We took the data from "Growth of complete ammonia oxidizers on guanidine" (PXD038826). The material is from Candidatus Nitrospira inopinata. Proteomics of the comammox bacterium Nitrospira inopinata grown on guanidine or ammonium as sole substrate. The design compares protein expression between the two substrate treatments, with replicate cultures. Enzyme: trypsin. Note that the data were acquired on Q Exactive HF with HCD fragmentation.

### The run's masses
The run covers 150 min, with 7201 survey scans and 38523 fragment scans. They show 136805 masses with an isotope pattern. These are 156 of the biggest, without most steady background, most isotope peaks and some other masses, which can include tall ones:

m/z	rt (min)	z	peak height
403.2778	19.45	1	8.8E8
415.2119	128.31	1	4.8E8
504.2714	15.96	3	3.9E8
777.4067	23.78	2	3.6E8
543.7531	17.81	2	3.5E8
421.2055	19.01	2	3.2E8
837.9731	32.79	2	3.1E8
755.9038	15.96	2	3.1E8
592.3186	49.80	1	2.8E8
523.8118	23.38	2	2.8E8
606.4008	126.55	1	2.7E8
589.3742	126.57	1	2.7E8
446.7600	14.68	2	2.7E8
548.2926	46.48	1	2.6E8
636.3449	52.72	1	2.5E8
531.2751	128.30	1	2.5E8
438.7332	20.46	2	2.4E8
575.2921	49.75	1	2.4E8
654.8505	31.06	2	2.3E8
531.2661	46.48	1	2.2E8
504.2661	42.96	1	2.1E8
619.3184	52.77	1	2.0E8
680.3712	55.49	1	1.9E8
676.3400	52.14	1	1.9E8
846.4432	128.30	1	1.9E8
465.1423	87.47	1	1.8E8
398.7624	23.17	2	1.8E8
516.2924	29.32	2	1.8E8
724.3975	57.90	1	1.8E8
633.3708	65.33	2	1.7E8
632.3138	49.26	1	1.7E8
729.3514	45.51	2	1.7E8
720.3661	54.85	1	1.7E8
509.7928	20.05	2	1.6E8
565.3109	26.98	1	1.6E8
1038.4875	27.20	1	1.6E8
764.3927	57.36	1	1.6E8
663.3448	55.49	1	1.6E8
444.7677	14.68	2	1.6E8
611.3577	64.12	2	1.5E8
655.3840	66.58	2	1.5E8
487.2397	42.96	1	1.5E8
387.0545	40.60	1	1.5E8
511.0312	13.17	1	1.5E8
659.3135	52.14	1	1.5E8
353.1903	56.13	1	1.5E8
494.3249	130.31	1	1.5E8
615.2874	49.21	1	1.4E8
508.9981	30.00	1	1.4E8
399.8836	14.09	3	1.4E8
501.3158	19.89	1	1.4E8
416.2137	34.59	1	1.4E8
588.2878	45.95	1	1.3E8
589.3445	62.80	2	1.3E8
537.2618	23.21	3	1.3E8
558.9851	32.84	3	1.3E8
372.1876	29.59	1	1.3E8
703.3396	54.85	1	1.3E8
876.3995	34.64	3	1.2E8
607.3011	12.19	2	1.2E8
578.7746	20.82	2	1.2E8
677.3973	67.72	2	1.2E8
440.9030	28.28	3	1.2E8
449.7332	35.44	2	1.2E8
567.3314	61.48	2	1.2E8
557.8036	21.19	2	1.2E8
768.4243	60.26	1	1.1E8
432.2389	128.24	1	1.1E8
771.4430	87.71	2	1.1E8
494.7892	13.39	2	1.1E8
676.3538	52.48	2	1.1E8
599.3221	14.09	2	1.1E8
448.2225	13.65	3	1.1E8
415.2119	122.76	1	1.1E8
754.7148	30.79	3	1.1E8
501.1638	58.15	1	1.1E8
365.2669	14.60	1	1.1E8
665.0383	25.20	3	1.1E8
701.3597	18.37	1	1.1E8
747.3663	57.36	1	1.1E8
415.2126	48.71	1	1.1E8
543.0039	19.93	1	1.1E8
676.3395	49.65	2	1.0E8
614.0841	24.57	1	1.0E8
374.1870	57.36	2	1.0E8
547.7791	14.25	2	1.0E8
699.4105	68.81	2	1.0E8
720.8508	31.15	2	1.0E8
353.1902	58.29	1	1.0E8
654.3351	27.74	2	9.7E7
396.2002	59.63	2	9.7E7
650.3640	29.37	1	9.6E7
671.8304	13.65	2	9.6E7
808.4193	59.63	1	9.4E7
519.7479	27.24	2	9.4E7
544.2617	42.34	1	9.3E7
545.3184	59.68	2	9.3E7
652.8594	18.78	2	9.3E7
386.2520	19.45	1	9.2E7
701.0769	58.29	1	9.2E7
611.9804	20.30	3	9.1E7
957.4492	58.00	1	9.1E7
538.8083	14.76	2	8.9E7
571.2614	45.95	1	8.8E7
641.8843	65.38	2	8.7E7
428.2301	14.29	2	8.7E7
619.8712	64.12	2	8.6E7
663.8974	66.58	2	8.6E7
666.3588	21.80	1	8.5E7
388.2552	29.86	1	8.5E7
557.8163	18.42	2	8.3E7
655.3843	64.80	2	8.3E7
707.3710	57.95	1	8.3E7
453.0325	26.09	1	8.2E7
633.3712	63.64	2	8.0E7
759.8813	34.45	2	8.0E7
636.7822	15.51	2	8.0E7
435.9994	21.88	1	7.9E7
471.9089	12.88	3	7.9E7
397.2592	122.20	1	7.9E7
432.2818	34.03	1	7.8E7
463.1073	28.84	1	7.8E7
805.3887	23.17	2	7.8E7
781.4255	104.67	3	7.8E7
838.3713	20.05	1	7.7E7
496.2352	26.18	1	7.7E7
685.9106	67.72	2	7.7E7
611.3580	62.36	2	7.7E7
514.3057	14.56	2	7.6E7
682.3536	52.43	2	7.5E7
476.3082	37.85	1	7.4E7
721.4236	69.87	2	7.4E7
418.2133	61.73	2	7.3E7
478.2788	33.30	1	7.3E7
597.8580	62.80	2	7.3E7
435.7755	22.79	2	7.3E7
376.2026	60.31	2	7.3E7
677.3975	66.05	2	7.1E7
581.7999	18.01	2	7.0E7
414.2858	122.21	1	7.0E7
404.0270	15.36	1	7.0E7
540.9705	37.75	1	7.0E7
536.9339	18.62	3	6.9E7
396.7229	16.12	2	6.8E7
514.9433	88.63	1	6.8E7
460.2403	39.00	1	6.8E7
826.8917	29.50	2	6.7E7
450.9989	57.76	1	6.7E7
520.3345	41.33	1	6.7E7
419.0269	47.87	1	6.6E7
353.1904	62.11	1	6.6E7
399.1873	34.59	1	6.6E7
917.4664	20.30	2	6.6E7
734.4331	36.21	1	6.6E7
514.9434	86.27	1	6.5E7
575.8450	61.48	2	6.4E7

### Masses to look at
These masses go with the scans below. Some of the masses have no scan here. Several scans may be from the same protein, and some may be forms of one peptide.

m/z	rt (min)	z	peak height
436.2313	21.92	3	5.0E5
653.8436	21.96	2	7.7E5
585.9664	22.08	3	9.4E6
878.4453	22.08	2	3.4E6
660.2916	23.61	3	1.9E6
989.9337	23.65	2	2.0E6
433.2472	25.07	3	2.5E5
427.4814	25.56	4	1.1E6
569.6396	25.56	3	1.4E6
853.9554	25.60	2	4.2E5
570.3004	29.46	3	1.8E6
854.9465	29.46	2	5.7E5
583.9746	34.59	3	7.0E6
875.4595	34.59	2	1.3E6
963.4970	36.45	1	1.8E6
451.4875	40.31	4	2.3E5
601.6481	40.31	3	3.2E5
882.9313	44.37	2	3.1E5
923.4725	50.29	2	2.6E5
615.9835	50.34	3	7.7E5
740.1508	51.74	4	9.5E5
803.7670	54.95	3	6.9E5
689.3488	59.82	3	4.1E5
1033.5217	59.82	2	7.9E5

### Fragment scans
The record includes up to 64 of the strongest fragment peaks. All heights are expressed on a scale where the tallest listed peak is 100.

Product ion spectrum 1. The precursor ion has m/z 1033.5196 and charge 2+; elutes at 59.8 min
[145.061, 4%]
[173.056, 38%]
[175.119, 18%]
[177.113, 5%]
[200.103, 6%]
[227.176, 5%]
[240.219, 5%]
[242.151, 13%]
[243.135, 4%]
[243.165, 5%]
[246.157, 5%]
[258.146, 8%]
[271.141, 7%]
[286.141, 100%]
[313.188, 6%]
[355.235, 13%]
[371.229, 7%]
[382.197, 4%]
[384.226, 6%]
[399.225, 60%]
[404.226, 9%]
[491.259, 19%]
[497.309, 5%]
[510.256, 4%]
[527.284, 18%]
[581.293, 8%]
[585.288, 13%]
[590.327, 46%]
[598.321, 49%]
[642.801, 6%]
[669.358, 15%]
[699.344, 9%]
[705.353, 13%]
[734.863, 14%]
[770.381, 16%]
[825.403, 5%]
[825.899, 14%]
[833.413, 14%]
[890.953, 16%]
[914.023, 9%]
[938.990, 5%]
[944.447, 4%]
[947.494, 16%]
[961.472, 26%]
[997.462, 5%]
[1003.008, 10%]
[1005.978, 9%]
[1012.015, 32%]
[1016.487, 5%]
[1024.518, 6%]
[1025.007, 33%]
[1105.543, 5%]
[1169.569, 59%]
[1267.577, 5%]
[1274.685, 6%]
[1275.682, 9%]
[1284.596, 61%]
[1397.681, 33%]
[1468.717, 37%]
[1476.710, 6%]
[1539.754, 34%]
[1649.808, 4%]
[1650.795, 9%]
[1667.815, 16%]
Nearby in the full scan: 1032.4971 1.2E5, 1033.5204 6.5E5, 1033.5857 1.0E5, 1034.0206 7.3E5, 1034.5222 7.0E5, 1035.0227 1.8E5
Peptide: [+43.0058]-ELLQAAIDHAQQDVSGTAR
Estimated probability: 90%
Lower-ranked matches: none
Protein: Argininosuccinate synthase (argG, A0A0S4KP38, Candidatus Nitrospira)
Assigned peaks: {"286.141": "b2+", "1284.596": "y12+", "399.225": "b3+", "1169.569": "y11+", "598.321": "b5+", "590.327": "y6+", "173.056": "b1+", "1468.717": "y14+", "1539.754": "y15+", "1397.681": "y13+", "1025.007": "prec-NH3++", "961.472": "y9+", "491.259": "y5+", "175.119": "y1+", "527.284": "b4+", "770.381": "y15++", "947.494": "y18++", "890.953": "y17++", "1667.815": "y16+", "669.358": "b6+", "734.863": "y14++", "833.413": "y8+", "825.899": "y16-NH3++", "705.353": "y7+", "355.235": "int. LLQ", "585.288": "y11++", "242.151": "int. LQ", "1650.795": "y16-NH3+", "404.226": "y4+", "699.344": "y13++", "581.293": "b5-NH3+", "258.146": "a2+", "271.141": "int. QAA", "371.229": "a3+", "200.103": "int. QA", "642.801": "y12++", "384.226": "int. LQAA", "313.188": "int. LQA", "1024.518": "prec-H2O++", "1476.710": "b13+", "227.176": "int. LL", "246.157": "y2+", "1267.577": "y12-NH3+", "938.990": "y18-NH3++", "825.403": "y16-H2O++", "145.061": "a1+", "510.256": "b4-NH3+", "944.447": "y9-NH3+", "1649.808": "y16-H2O+"}

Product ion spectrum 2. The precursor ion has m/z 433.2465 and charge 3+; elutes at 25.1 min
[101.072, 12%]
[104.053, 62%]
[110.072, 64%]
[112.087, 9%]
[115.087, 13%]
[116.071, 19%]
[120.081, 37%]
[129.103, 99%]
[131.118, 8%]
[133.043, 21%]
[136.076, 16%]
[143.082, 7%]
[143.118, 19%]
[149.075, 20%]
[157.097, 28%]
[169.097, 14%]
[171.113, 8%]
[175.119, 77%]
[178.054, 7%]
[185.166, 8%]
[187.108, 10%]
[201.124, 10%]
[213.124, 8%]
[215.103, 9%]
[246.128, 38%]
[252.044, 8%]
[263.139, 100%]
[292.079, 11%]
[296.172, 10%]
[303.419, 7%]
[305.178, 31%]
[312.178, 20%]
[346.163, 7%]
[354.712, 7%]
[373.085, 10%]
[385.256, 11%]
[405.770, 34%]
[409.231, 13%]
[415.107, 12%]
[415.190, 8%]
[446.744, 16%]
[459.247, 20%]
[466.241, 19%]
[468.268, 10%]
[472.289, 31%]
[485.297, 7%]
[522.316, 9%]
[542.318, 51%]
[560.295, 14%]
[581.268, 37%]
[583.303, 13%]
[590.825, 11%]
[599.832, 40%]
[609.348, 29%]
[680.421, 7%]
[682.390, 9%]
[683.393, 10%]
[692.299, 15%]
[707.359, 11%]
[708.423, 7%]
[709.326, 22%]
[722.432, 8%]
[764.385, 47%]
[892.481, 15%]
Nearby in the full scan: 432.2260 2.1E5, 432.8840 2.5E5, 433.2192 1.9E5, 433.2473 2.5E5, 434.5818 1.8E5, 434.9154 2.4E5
Peptide: VDGTDILVGPRR
Estimated probability: 85%
Lower-ranked matches: other 15%
Protein: Putative 2Fe-2S ferredoxin (NITINOP_0791, A0A0S4KTN6, Candidatus Nitrospira)
Assigned peaks: {"175.119": "y1+", "542.318": "y10++", "599.832": "y11++", "405.770": "y7++", "590.825": "y11-H2O++", "187.108": "a2+", "468.268": "y4-NH3+", "112.087": "R-NH3 immonium", "215.103": "b2+", "680.421": "y6-NH3+", "485.297": "y4+"}

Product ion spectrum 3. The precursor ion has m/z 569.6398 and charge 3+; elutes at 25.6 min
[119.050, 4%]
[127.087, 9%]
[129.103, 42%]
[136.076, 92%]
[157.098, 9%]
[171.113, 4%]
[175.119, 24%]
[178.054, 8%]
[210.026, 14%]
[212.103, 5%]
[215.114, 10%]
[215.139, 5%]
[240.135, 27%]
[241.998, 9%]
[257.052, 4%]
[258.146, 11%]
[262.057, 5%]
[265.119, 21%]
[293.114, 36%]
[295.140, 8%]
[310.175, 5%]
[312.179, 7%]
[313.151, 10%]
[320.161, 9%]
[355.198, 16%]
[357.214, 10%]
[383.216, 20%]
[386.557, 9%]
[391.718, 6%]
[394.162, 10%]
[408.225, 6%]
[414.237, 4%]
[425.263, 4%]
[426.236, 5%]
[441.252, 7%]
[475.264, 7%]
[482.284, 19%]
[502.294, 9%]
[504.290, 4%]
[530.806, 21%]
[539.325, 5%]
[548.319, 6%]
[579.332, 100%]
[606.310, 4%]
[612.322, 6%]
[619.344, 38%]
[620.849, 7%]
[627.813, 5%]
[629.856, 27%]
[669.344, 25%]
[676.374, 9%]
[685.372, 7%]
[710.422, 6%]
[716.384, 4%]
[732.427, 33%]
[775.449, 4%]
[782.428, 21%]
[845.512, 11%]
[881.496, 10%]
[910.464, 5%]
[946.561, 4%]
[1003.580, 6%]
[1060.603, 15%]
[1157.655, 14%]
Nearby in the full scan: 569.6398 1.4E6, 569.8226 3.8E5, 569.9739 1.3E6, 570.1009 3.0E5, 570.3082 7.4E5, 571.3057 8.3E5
Peptide: GVYETPGGTILHVAHR
Estimated probability: 99%
Lower-ranked matches: none
Protein: Argininosuccinate synthase (argG, A0A0S4KP38, Candidatus Nitrospira)
Assigned peaks: {"579.332": "y11++", "136.076": "Y immonium", "129.103": "a2+", "619.344": "y5+", "293.114": "int. YE", "732.427": "y6+", "629.856": "y12++", "175.119": "y1+", "265.119": "int. YE-CO", "530.806": "y10++", "383.216": "y3+", "482.284": "y4+", "1060.603": "y10+", "1157.655": "y11+", "845.512": "y7+", "394.162": "int. YET", "313.151": "int. TPGG", "157.098": "b2+", "320.161": "b3+", "502.294": "y9++", "312.179": "y2+", "685.372": "y13-H2O++", "620.849": "y12-H2O++", "1003.580": "y9+", "310.175": "y5++", "215.139": "int. TI", "426.236": "int. PGGTI", "212.103": "int. PGG", "171.113": "int. VA", "946.561": "y8+"}

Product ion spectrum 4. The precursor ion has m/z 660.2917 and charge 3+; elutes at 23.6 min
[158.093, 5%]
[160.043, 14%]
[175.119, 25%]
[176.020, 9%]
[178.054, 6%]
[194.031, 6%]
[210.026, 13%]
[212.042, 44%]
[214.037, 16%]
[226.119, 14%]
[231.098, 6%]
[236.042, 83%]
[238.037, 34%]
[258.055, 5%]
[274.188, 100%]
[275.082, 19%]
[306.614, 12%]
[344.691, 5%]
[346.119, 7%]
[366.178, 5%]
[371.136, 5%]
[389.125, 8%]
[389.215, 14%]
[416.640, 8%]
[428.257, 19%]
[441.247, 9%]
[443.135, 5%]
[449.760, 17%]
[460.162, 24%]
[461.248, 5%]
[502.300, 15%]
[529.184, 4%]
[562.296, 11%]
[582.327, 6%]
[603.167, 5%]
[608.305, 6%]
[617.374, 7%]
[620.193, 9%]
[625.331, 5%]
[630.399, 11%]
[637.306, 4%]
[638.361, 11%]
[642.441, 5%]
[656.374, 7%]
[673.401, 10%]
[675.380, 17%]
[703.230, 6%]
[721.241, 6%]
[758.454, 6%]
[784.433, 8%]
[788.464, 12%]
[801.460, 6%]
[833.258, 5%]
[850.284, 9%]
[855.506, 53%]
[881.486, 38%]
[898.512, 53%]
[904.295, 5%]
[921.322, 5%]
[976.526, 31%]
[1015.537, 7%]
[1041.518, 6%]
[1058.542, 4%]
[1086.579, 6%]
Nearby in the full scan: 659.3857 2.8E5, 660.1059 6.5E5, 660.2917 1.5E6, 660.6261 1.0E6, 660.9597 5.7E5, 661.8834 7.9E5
Peptide: NC[+57.0215]NAC[+57.0215]TEAC[+57.0215]PQK[+43.0058]IDVR
Estimated probability: 90%
Lower-ranked matches: none
Protein: Ferredoxin (NITINOP_0224, A0A0S4KPH9, Candidatus Nitrospira)
Assigned peaks: {"274.188": "y2+", "898.512": "y7+", "881.486": "y7-NH3+", "175.119": "y1+", "460.162": "b4+", "275.082": "b2+", "449.760": "y7++", "502.300": "y4+", "226.119": "int. PQ", "389.215": "y3+", "673.401": "y5+", "441.247": "y7-NH3++", "850.284": "b7+", "620.193": "b5+", "784.433": "y6-NH3+", "389.125": "b3+", "346.119": "int. C[+57.0215]NA", "656.374": "y5-NH3+", "703.230": "b6-H2O+", "231.098": "int. TE", "801.460": "y6+", "1041.518": "y8-NH3+", "721.241": "b6+", "625.331": "int. PQK[+43.0058]ID", "921.322": "b8+", "443.135": "b4-NH3+", "603.167": "b5-NH3+", "904.295": "b8-NH3+", "158.093": "y1-NH3+", "258.055": "b2-NH3+", "833.258": "b7-NH3+", "1058.542": "y8+"}

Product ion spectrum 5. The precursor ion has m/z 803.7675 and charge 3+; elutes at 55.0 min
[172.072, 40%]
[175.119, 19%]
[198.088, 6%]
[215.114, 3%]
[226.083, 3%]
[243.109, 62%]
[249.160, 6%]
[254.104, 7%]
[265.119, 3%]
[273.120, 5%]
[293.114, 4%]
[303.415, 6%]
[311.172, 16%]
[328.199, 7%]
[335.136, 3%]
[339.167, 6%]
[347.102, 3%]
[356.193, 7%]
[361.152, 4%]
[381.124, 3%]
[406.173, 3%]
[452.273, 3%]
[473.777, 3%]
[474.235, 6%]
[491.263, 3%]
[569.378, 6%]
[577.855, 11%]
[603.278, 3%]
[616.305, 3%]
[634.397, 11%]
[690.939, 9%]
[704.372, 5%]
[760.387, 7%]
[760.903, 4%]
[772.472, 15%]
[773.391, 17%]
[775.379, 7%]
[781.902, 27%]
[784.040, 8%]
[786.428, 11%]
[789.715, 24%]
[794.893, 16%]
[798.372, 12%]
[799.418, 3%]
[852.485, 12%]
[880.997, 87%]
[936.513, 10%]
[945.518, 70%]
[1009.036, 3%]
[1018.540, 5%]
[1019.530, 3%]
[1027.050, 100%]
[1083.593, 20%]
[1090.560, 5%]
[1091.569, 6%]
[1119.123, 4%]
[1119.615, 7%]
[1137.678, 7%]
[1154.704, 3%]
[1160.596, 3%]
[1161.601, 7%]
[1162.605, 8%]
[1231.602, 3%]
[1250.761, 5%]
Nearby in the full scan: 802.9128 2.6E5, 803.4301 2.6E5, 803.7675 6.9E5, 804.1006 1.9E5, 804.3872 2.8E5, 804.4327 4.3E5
Peptide: GNALYEGC[+57.0215]YLLGTSIARPLIAR with an M+1 precursor
Estimated probability: 99%
Lower-ranked matches: none
Protein: Argininosuccinate synthase (argG, A0A0S4KP38, Candidatus Nitrospira)
Assigned peaks: {"1027.050": "y18++", "880.997": "y16++", "945.518": "y17++", "243.109": "b3+", "172.072": "b2+", "1083.593": "y19++", "175.119": "y1+", "772.472": "y14++", "852.485": "y15++", "634.397": "y12++", "577.855": "y11++", "936.513": "y17-H2O++", "690.939": "y13++", "1137.678": "y11-NH3+", "328.199": "a4+", "356.193": "b4+", "569.378": "y5+", "339.167": "b4-NH3+", "1018.540": "y18-NH3++", "1250.761": "y12-NH3+", "293.114": "int. YE", "226.083": "b3-NH3+", "347.102": "int. EGC[+57.0215]", "215.114": "a3+", "381.124": "int. GC[+57.0215]Y", "265.119": "int. YE-CO", "1154.704": "y11+"}

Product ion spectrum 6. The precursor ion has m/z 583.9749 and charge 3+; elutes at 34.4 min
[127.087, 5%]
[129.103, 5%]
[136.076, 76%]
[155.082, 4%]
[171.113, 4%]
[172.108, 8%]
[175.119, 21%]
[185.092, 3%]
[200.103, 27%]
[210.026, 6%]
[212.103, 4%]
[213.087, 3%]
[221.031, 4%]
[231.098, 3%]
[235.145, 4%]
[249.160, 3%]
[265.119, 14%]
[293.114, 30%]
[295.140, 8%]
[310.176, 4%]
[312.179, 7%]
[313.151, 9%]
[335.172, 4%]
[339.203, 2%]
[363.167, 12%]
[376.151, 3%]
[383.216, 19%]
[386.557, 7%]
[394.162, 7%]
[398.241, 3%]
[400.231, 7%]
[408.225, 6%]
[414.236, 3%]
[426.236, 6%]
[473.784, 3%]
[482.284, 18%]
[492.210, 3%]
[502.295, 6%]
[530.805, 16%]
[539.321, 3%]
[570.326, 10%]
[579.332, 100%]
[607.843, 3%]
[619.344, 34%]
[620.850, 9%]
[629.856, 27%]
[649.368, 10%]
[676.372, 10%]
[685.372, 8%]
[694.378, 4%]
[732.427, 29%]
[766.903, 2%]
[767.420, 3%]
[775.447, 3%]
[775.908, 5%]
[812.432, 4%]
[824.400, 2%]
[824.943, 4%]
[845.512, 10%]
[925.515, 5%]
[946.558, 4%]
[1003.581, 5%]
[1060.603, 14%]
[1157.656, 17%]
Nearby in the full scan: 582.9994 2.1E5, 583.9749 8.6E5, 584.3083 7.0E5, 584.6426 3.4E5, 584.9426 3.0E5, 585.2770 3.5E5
Against scan 3, the neutral mass is about 43.01 Da heavier. Recurring here: scan 3's y8+, y9+, y9++, y10+, y10++, y11+, y11++ and y12++. Moved by the same mass: scan 3's b2+ to 200.103, b3+ to 363.167.
Peptide: [+43.0058]-GVYETPGGTILHVAHR
Estimated probability: 85%
Lower-ranked matches: other 15%
Protein: Argininosuccinate synthase (argG, A0A0S4KP38, Candidatus Nitrospira)
Assigned peaks: {"579.332": "y11++", "136.076": "Y immonium", "619.344": "y5+", "293.114": "int. YE", "732.427": "y6+", "629.856": "y12++", "200.103": "b2+", "175.119": "y1+", "383.216": "y3+", "482.284": "y4+", "1157.656": "y11+", "530.805": "y10++", "1060.603": "y10+", "265.119": "int. YE-CO", "363.167": "b3+", "570.326": "y11-H2O++", "845.512": "y7+", "620.850": "y12-H2O++", "313.151": "int. TPGG", "172.108": "a2+", "685.372": "y13-H2O++", "312.179": "y2+", "394.162": "int. YET", "502.295": "y9++", "426.236": "int. PGGTI", "127.087": "int. PG-CO", "1003.581": "y9+", "775.908": "y14++", "212.103": "int. PGG", "946.558": "y8+", "335.172": "a3+", "310.176": "y5++", "155.082": "int. PG", "694.378": "y13++", "171.113": "int. VA", "213.087": "int. ET-H2O", "539.321": "int. PGGTIL", "492.210": "b4+", "231.098": "int. ET", "376.151": "int. YET-H2O", "473.784": "y8++", "766.903": "y14-H2O++"}

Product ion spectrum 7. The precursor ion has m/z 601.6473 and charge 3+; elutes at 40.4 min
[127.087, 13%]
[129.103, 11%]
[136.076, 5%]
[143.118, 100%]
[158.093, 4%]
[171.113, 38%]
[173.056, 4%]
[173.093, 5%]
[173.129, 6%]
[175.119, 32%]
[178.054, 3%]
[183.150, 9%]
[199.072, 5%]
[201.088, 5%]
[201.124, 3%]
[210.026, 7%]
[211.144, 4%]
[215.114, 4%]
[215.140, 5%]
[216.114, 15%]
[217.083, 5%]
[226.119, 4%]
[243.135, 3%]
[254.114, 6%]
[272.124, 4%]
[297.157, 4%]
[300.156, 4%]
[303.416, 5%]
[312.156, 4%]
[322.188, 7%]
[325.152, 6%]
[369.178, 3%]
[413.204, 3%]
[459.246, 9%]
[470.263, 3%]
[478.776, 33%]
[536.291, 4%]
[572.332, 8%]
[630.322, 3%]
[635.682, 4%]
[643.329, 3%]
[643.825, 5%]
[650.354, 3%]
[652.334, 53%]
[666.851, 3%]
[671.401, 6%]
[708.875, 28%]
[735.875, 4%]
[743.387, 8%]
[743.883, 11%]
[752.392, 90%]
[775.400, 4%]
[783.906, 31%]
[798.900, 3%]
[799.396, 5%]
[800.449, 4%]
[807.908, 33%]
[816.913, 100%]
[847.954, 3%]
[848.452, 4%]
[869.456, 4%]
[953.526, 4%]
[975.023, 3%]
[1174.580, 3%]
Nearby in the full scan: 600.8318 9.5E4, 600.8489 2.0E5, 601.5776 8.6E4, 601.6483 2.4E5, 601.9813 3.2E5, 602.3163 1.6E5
Peptide: GLESLTMDREVLHFR
Estimated probability: 99%
Lower-ranked matches: none
Protein: Argininosuccinate synthase (argG, A0A0S4KP38, Candidatus Nitrospira)
Assigned peaks: {"816.913": "y13++", "143.118": "a2+", "752.392": "y12++", "652.334": "y10++", "171.113": "b2+", "478.776": "y7++", "807.908": "y13-H2O++", "175.119": "y1+", "708.875": "y11++", "743.883": "y12-NH3++", "459.246": "y3+", "743.387": "y12-H2O++", "572.332": "y4+", "322.188": "y2+", "173.129": "int. SL-CO", "671.401": "y5+", "217.083": "int. ES", "215.140": "int. LT", "643.825": "y10-NH3++", "199.072": "int. ES-H2O", "536.291": "y8++", "300.156": "b3+", "800.449": "y6+", "158.093": "y1-NH3+", "201.124": "int. SL", "470.263": "y7-NH3++", "369.178": "b4-H2O+", "643.329": "y10-H2O++", "243.135": "int. LE"}

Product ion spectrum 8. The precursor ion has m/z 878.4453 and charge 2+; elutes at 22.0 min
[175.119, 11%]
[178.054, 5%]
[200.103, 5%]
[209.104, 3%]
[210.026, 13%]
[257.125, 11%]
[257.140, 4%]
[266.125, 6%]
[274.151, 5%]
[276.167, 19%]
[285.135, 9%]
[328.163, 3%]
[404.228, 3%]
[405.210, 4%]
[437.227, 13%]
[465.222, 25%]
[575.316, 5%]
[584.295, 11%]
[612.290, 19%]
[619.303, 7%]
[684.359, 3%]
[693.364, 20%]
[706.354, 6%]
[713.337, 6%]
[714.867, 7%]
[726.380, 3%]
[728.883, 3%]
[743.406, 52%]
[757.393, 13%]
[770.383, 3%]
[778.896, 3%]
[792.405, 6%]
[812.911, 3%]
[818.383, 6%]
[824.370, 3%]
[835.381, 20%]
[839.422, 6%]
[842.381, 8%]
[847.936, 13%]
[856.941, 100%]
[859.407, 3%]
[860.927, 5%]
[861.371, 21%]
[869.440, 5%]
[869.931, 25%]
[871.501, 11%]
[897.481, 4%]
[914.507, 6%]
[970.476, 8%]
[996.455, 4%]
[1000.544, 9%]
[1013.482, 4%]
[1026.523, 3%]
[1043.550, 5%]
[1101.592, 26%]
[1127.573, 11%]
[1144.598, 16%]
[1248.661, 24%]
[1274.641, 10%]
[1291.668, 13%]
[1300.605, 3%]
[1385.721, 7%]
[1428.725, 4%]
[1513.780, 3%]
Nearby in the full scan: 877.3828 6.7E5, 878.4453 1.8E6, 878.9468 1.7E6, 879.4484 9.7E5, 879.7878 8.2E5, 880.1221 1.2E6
Peptide: AQGAHFTEK[+43.0058]PAGLETR
Estimated probability: 90%
Lower-ranked matches: none
Protein: Ferredoxin (NITINOP_0224, A0A0S4KPH9, Candidatus Nitrospira)
Assigned peaks: {"743.406": "y7+", "465.222": "b5+", "869.931": "prec-NH3++", "612.290": "b6+", "276.167": "y2+", "1144.598": "y10+", "1291.668": "y11+", "437.227": "a5+", "175.119": "y1+", "584.295": "a6+", "1127.573": "y10-NH3+", "257.125": "b3+", "1274.641": "y11-NH3+", "285.135": "int. HF", "842.381": "b8+", "714.867": "y12++", "914.507": "y8+", "266.125": "int. GAH", "713.337": "b7+", "706.354": "y12-NH3++", "575.316": "y5+", "200.103": "b2+", "869.440": "prec-H2O++", "1043.550": "y9+", "1013.482": "b9+", "897.481": "y8-NH3+", "996.455": "b9-NH3+", "1428.725": "y12+", "405.210": "y3+", "257.140": "int. HF-CO", "778.896": "y14++", "1026.523": "y9-NH3+", "770.383": "y14-NH3++", "824.370": "b8-H2O+", "328.163": "b4+", "209.104": "int. AH", "726.380": "y7-NH3+"}

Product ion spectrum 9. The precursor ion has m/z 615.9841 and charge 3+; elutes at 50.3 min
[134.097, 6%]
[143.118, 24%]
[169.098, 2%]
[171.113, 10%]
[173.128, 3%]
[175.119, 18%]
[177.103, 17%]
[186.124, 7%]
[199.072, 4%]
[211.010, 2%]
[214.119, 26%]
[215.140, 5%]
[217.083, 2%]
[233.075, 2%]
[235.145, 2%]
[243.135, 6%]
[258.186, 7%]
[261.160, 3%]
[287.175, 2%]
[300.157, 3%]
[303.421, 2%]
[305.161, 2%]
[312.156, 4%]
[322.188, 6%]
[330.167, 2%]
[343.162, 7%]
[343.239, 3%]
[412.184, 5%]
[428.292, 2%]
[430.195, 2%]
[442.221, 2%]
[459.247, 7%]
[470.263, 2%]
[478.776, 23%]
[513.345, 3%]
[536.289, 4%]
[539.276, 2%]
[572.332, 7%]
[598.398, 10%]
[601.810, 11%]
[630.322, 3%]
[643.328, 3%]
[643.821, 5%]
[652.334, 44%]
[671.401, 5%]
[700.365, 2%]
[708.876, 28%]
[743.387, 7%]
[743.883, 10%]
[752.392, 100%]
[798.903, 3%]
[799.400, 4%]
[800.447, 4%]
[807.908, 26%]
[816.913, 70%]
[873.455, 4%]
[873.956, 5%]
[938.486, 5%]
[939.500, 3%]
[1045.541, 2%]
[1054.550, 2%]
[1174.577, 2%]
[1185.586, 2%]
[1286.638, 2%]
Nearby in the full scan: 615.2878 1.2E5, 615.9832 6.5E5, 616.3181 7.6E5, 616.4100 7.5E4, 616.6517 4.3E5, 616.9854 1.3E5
Compared with scan 7, this peptide measures about 43.01 Da heavier. Shared peaks include that scan's y5+, y6+, y7++, y8++, y10++, y11++, y12++ and y13++. Moved by the same mass: that scan's b2+ to 214.119, b3+ to 343.162.
Peptide: [+43.0058]-GLESLTMDREVLHFR
Estimated probability: 85%
Lower-ranked matches: other 15%
Protein: Argininosuccinate synthase (argG, A0A0S4KP38, Candidatus Nitrospira)
Assigned peaks: {"752.392": "y12++", "816.913": "y13++", "652.334": "y10++", "708.876": "y11++", "807.908": "y13-H2O++", "214.119": "b2+", "478.776": "y7++", "175.119": "y1+", "601.810": "y9++", "743.883": "y12-NH3++", "186.124": "a2+", "459.247": "y3+", "743.387": "y12-H2O++", "343.162": "b3+", "572.332": "y4+", "243.135": "int. LE", "322.188": "y2+", "412.184": "b4-H2O+", "215.140": "int. LT", "873.956": "y14++ iso1", "671.401": "y5+", "643.821": "y10-NH3++", "536.289": "y8++", "312.156": "int. LES-H2O", "873.455": "y14++", "800.447": "y6+", "199.072": "int. ES-H2O", "643.328": "y10-H2O++", "217.083": "int. ES", "305.161": "y2-NH3+", "1054.550": "y8-NH3+", "700.365": "y11-NH3++", "442.221": "y3-NH3+", "430.195": "b4+", "470.263": "y7-NH3++", "1286.638": "y10-NH3+", "1185.586": "y9-NH3+", "330.167": "int. LES"}

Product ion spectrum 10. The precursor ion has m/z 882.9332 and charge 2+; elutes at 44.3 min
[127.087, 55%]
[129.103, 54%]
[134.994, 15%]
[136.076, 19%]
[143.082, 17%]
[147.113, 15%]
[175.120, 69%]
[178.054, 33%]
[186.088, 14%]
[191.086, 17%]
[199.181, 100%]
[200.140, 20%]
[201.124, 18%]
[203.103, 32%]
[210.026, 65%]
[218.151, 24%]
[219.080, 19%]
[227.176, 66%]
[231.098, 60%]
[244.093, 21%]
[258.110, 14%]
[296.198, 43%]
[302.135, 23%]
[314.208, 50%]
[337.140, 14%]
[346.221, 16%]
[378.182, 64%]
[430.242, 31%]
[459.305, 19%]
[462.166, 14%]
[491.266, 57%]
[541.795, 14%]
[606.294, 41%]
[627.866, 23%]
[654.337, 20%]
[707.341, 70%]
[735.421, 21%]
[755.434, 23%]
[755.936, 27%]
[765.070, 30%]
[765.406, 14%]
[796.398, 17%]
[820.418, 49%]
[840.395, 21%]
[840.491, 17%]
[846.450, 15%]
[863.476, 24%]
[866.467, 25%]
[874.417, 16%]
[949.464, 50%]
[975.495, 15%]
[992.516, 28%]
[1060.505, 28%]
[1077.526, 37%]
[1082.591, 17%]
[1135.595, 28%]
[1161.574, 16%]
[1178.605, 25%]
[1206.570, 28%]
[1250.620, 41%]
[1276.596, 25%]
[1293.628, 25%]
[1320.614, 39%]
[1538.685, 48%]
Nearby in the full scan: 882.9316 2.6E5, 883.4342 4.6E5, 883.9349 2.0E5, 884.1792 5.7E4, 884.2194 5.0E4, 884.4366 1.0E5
Peptide: ILSMNEQELTDLC[+57.0215]AK
Estimated probability: 99%
Lower-ranked matches: none
Protein: Ferredoxin (NITINOP_0224, A0A0S4KPH9, Candidatus Nitrospira)
Assigned peaks: {"199.181": "a2+", "707.341": "y6+", "227.176": "b2+", "378.182": "y3+", "491.266": "y4+", "129.103": "y1-H2O+", "949.464": "y8+", "314.208": "b3+", "820.418": "y7+", "1538.685": "y13+", "296.198": "b3-H2O+", "606.294": "y5+", "1320.614": "y11+", "1077.526": "y9+", "1206.570": "y10+", "1060.505": "y9-NH3+", "218.151": "y2+", "244.093": "int. NE", "200.140": "y2-H2O+", "219.080": "int. SM", "201.124": "y2-NH3+", "191.086": "int. SM-CO", "874.417": "prec-NH3++", "147.113": "y1+", "258.110": "int. EQ", "462.166": "int. SMNE"}

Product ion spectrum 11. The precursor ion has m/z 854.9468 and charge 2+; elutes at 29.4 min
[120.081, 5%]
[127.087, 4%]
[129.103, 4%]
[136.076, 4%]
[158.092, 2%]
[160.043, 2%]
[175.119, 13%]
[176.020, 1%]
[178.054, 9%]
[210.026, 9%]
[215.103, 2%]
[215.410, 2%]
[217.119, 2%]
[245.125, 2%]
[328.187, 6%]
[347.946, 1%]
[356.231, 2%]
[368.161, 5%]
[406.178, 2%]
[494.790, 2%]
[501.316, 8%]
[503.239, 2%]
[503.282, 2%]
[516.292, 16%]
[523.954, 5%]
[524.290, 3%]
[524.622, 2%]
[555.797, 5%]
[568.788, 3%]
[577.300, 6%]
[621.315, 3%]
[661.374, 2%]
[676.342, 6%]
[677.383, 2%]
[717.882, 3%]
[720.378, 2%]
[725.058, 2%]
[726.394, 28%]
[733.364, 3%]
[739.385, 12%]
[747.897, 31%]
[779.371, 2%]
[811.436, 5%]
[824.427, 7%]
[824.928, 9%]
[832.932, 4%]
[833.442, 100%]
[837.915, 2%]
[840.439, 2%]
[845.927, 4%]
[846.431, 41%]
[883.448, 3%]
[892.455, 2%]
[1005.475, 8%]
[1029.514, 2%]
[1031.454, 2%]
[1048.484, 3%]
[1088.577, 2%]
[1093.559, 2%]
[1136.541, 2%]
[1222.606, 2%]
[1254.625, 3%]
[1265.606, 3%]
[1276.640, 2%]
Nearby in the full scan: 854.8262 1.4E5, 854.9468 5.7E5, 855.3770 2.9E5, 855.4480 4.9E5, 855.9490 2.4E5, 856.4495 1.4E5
Peptide: VDLVENRYVGMK[+43.0058]SR
Estimated probability: 90%
Lower-ranked matches: none
Protein: Argininosuccinate synthase (argG, A0A0S4KP38, Candidatus Nitrospira)
Assigned peaks: {"846.431": "prec-NH3++", "747.897": "y12++", "175.119": "y1+", "739.385": "y12-NH3++", "577.300": "y9++", "328.187": "b3+", "136.076": "Y immonium", "621.315": "y5+", "883.448": "y7+", "1265.606": "y10-NH3+", "568.788": "y9-NH3++", "1276.640": "b11+", "720.378": "y6+", "215.103": "b2+", "1088.577": "b9+", "245.125": "y2-NH3+", "158.092": "y1-NH3+"}

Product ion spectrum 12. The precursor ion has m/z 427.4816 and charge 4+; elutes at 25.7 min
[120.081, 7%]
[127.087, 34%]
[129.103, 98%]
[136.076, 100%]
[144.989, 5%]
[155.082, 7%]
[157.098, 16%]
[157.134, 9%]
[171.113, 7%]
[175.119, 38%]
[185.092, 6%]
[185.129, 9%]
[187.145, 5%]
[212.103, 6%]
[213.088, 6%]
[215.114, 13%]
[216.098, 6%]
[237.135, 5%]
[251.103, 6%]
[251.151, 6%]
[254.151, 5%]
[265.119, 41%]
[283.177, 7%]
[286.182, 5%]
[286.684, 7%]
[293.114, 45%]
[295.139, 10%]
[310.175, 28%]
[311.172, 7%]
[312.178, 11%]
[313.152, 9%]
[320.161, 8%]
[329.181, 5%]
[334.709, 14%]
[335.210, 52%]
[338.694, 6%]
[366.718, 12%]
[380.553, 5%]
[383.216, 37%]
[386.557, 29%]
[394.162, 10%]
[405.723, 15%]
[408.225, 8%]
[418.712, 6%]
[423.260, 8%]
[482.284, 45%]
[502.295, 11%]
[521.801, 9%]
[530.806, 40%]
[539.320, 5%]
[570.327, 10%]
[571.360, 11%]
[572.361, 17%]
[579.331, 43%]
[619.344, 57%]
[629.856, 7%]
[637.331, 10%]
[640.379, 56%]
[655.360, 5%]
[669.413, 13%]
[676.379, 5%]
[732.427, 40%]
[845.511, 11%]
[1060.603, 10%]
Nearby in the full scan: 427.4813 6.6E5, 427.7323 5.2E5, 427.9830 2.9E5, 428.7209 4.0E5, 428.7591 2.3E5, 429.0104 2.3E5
Same neutral mass as scan 3, in a different charge state and at about the same time. The peaks in common include that scan's y5++, y6+, y7+, y9++, y10+, y10++, y11++ and y12++.
Peptide: GVYETPGGTILHVAHR
Estimated probability: 99%
Lower-ranked matches: none
Protein: Argininosuccinate synthase (argG, A0A0S4KP38, Candidatus Nitrospira)
Assigned peaks: {"136.076": "Y immonium", "129.103": "a2+", "619.344": "y5+", "482.284": "y4+", "293.114": "int. YE", "579.331": "y11++", "265.119": "int. YE-CO", "530.806": "y10++", "732.427": "y6+", "175.119": "y1+", "383.216": "y3+", "127.087": "int. PG-CO", "386.557": "y11+++", "310.175": "y5++", "157.098": "b2+", "366.718": "y6++", "502.295": "y9++", "312.178": "y2+", "845.511": "y7+", "394.162": "int. YET", "1060.603": "y10+", "570.327": "y11-H2O++", "521.801": "y10-H2O++", "313.152": "int. TPGG", "320.161": "b3+", "423.260": "y7++", "171.113": "int. VA", "155.082": "int. PG", "629.856": "y12++", "212.103": "int. PGG", "216.098": "int. GGT", "251.151": "int. LH", "237.135": "int. HV", "329.181": "int. GGTI", "539.320": "int. PGGTIL"}

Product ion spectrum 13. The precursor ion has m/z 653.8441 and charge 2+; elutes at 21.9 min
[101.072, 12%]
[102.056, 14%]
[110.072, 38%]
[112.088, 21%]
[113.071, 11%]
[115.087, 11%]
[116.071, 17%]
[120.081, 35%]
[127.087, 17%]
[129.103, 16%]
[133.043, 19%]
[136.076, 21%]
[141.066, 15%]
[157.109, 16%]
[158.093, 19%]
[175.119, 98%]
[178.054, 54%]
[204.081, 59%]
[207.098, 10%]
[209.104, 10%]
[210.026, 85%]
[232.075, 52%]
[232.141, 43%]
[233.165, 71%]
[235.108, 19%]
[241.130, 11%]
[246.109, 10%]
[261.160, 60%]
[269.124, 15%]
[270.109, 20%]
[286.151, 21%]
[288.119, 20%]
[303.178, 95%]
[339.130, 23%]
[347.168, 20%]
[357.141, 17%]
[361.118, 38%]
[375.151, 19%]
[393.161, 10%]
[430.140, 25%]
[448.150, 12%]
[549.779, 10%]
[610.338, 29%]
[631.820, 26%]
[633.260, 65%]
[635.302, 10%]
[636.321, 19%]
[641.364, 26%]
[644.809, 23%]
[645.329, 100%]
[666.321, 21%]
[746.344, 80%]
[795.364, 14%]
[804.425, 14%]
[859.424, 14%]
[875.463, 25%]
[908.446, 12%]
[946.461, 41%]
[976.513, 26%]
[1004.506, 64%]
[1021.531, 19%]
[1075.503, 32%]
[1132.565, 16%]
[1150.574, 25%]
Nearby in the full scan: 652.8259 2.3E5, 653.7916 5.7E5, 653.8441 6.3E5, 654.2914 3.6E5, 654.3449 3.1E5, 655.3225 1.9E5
Peptide: RELIEYAEQR
Estimated probability: 99%
Lower-ranked matches: none
Protein: Argininosuccinate synthase (argG, A0A0S4KP38, Candidatus Nitrospira)
Assigned peaks: {"645.329": "prec-NH3++", "175.119": "y1+", "303.178": "y2+", "1004.506": "b8+", "976.513": "a8+", "641.364": "b5+", "1150.574": "y9+", "875.463": "b7+", "136.076": "Y immonium", "286.151": "b2+", "112.088": "R-NH3 immonium", "666.321": "y5+", "1021.531": "y8+", "158.093": "y1-NH3+", "1132.565": "b9+", "157.109": "y1-H2O+", "269.124": "b2-NH3+", "102.056": "E immonium", "804.425": "b6+", "795.364": "y6+", "101.072": "Q immonium", "908.446": "y7+"}
Further peaks fit a co-eluting peptide: C[+57.0215]AESILGNDDGR (2+, m/z 653.79): b2+ 232.075, y2+ 232.141, y3+ 347.168, b3+ 361.118, b4+ 448.150, y6+ 633.260, y7+ 746.344, y8+ 859.424, y9+ 946.461, y10+ 1075.503

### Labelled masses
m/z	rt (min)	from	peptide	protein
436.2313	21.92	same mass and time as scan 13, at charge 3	RELIEYAEQR	argG
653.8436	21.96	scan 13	RELIEYAEQR	argG
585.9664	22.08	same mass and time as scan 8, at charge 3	AQGAHFTEK[+43.0058]PAGLETR	Ferredoxin (A0A0S4KPH9)
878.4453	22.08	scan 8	AQGAHFTEK[+43.0058]PAGLETR	Ferredoxin (A0A0S4KPH9)
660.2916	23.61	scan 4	NC[+57.0215]NAC[+57.0215]TEAC[+57.0215]PQK[+43.0058]IDVR	Ferredoxin (A0A0S4KPH9)
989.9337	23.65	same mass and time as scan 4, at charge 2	NC[+57.0215]NAC[+57.0215]TEAC[+57.0215]PQK[+43.0058]IDVR	Ferredoxin (A0A0S4KPH9)
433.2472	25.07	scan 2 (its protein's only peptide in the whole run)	VDGTDILVGPRR	Putative 2Fe-2S ferredoxin (A0A0S4KTN6) (rests on one peptide)
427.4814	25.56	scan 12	GVYETPGGTILHVAHR	argG
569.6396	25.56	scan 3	GVYETPGGTILHVAHR	argG
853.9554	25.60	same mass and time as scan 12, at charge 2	GVYETPGGTILHVAHR	argG
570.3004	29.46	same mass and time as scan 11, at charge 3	VDLVENRYVGMK[+43.0058]SR	argG
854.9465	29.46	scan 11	VDLVENRYVGMK[+43.0058]SR	argG
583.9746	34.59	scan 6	[+43.0058]-GVYETPGGTILHVAHR	argG
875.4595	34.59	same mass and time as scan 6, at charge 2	[+43.0058]-GVYETPGGTILHVAHR	argG
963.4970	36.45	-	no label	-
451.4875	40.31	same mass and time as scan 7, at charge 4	GLESLTMDREVLHFR	argG
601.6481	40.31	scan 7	GLESLTMDREVLHFR	argG
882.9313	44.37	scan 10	ILSMNEQELTDLC[+57.0215]AK	Ferredoxin (A0A0S4KPH9)
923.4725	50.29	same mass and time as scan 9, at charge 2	[+43.0058]-GLESLTMDREVLHFR	argG
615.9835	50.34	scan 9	[+43.0058]-GLESLTMDREVLHFR	argG
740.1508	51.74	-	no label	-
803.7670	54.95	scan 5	GNALYEGC[+57.0215]YLLGTSIARPLIAR with an M+1 precursor	argG
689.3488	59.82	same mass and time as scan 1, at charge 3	[+43.0058]-ELLQAAIDHAQQDVSGTAR	argG
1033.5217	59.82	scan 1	[+43.0058]-ELLQAAIDHAQQDVSGTAR	argG

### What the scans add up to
- Scans 1, 3, 5, 6, 7, 9, 11, 12 and 13: 6 peptides of Argininosuccinate synthase (argG, A0A0S4KP38, Candidatus Nitrospira). These scans cover residues 82-103, 157-166, 260-304 and 326-344 of its 404 residues.
- Scans 4, 8 and 10: 3 peptides of Ferredoxin (NITINOP_0224, A0A0S4KPH9, Candidatus Nitrospira). These scans cover residues 127-142, 189-204 and 220-234 of its 236 residues.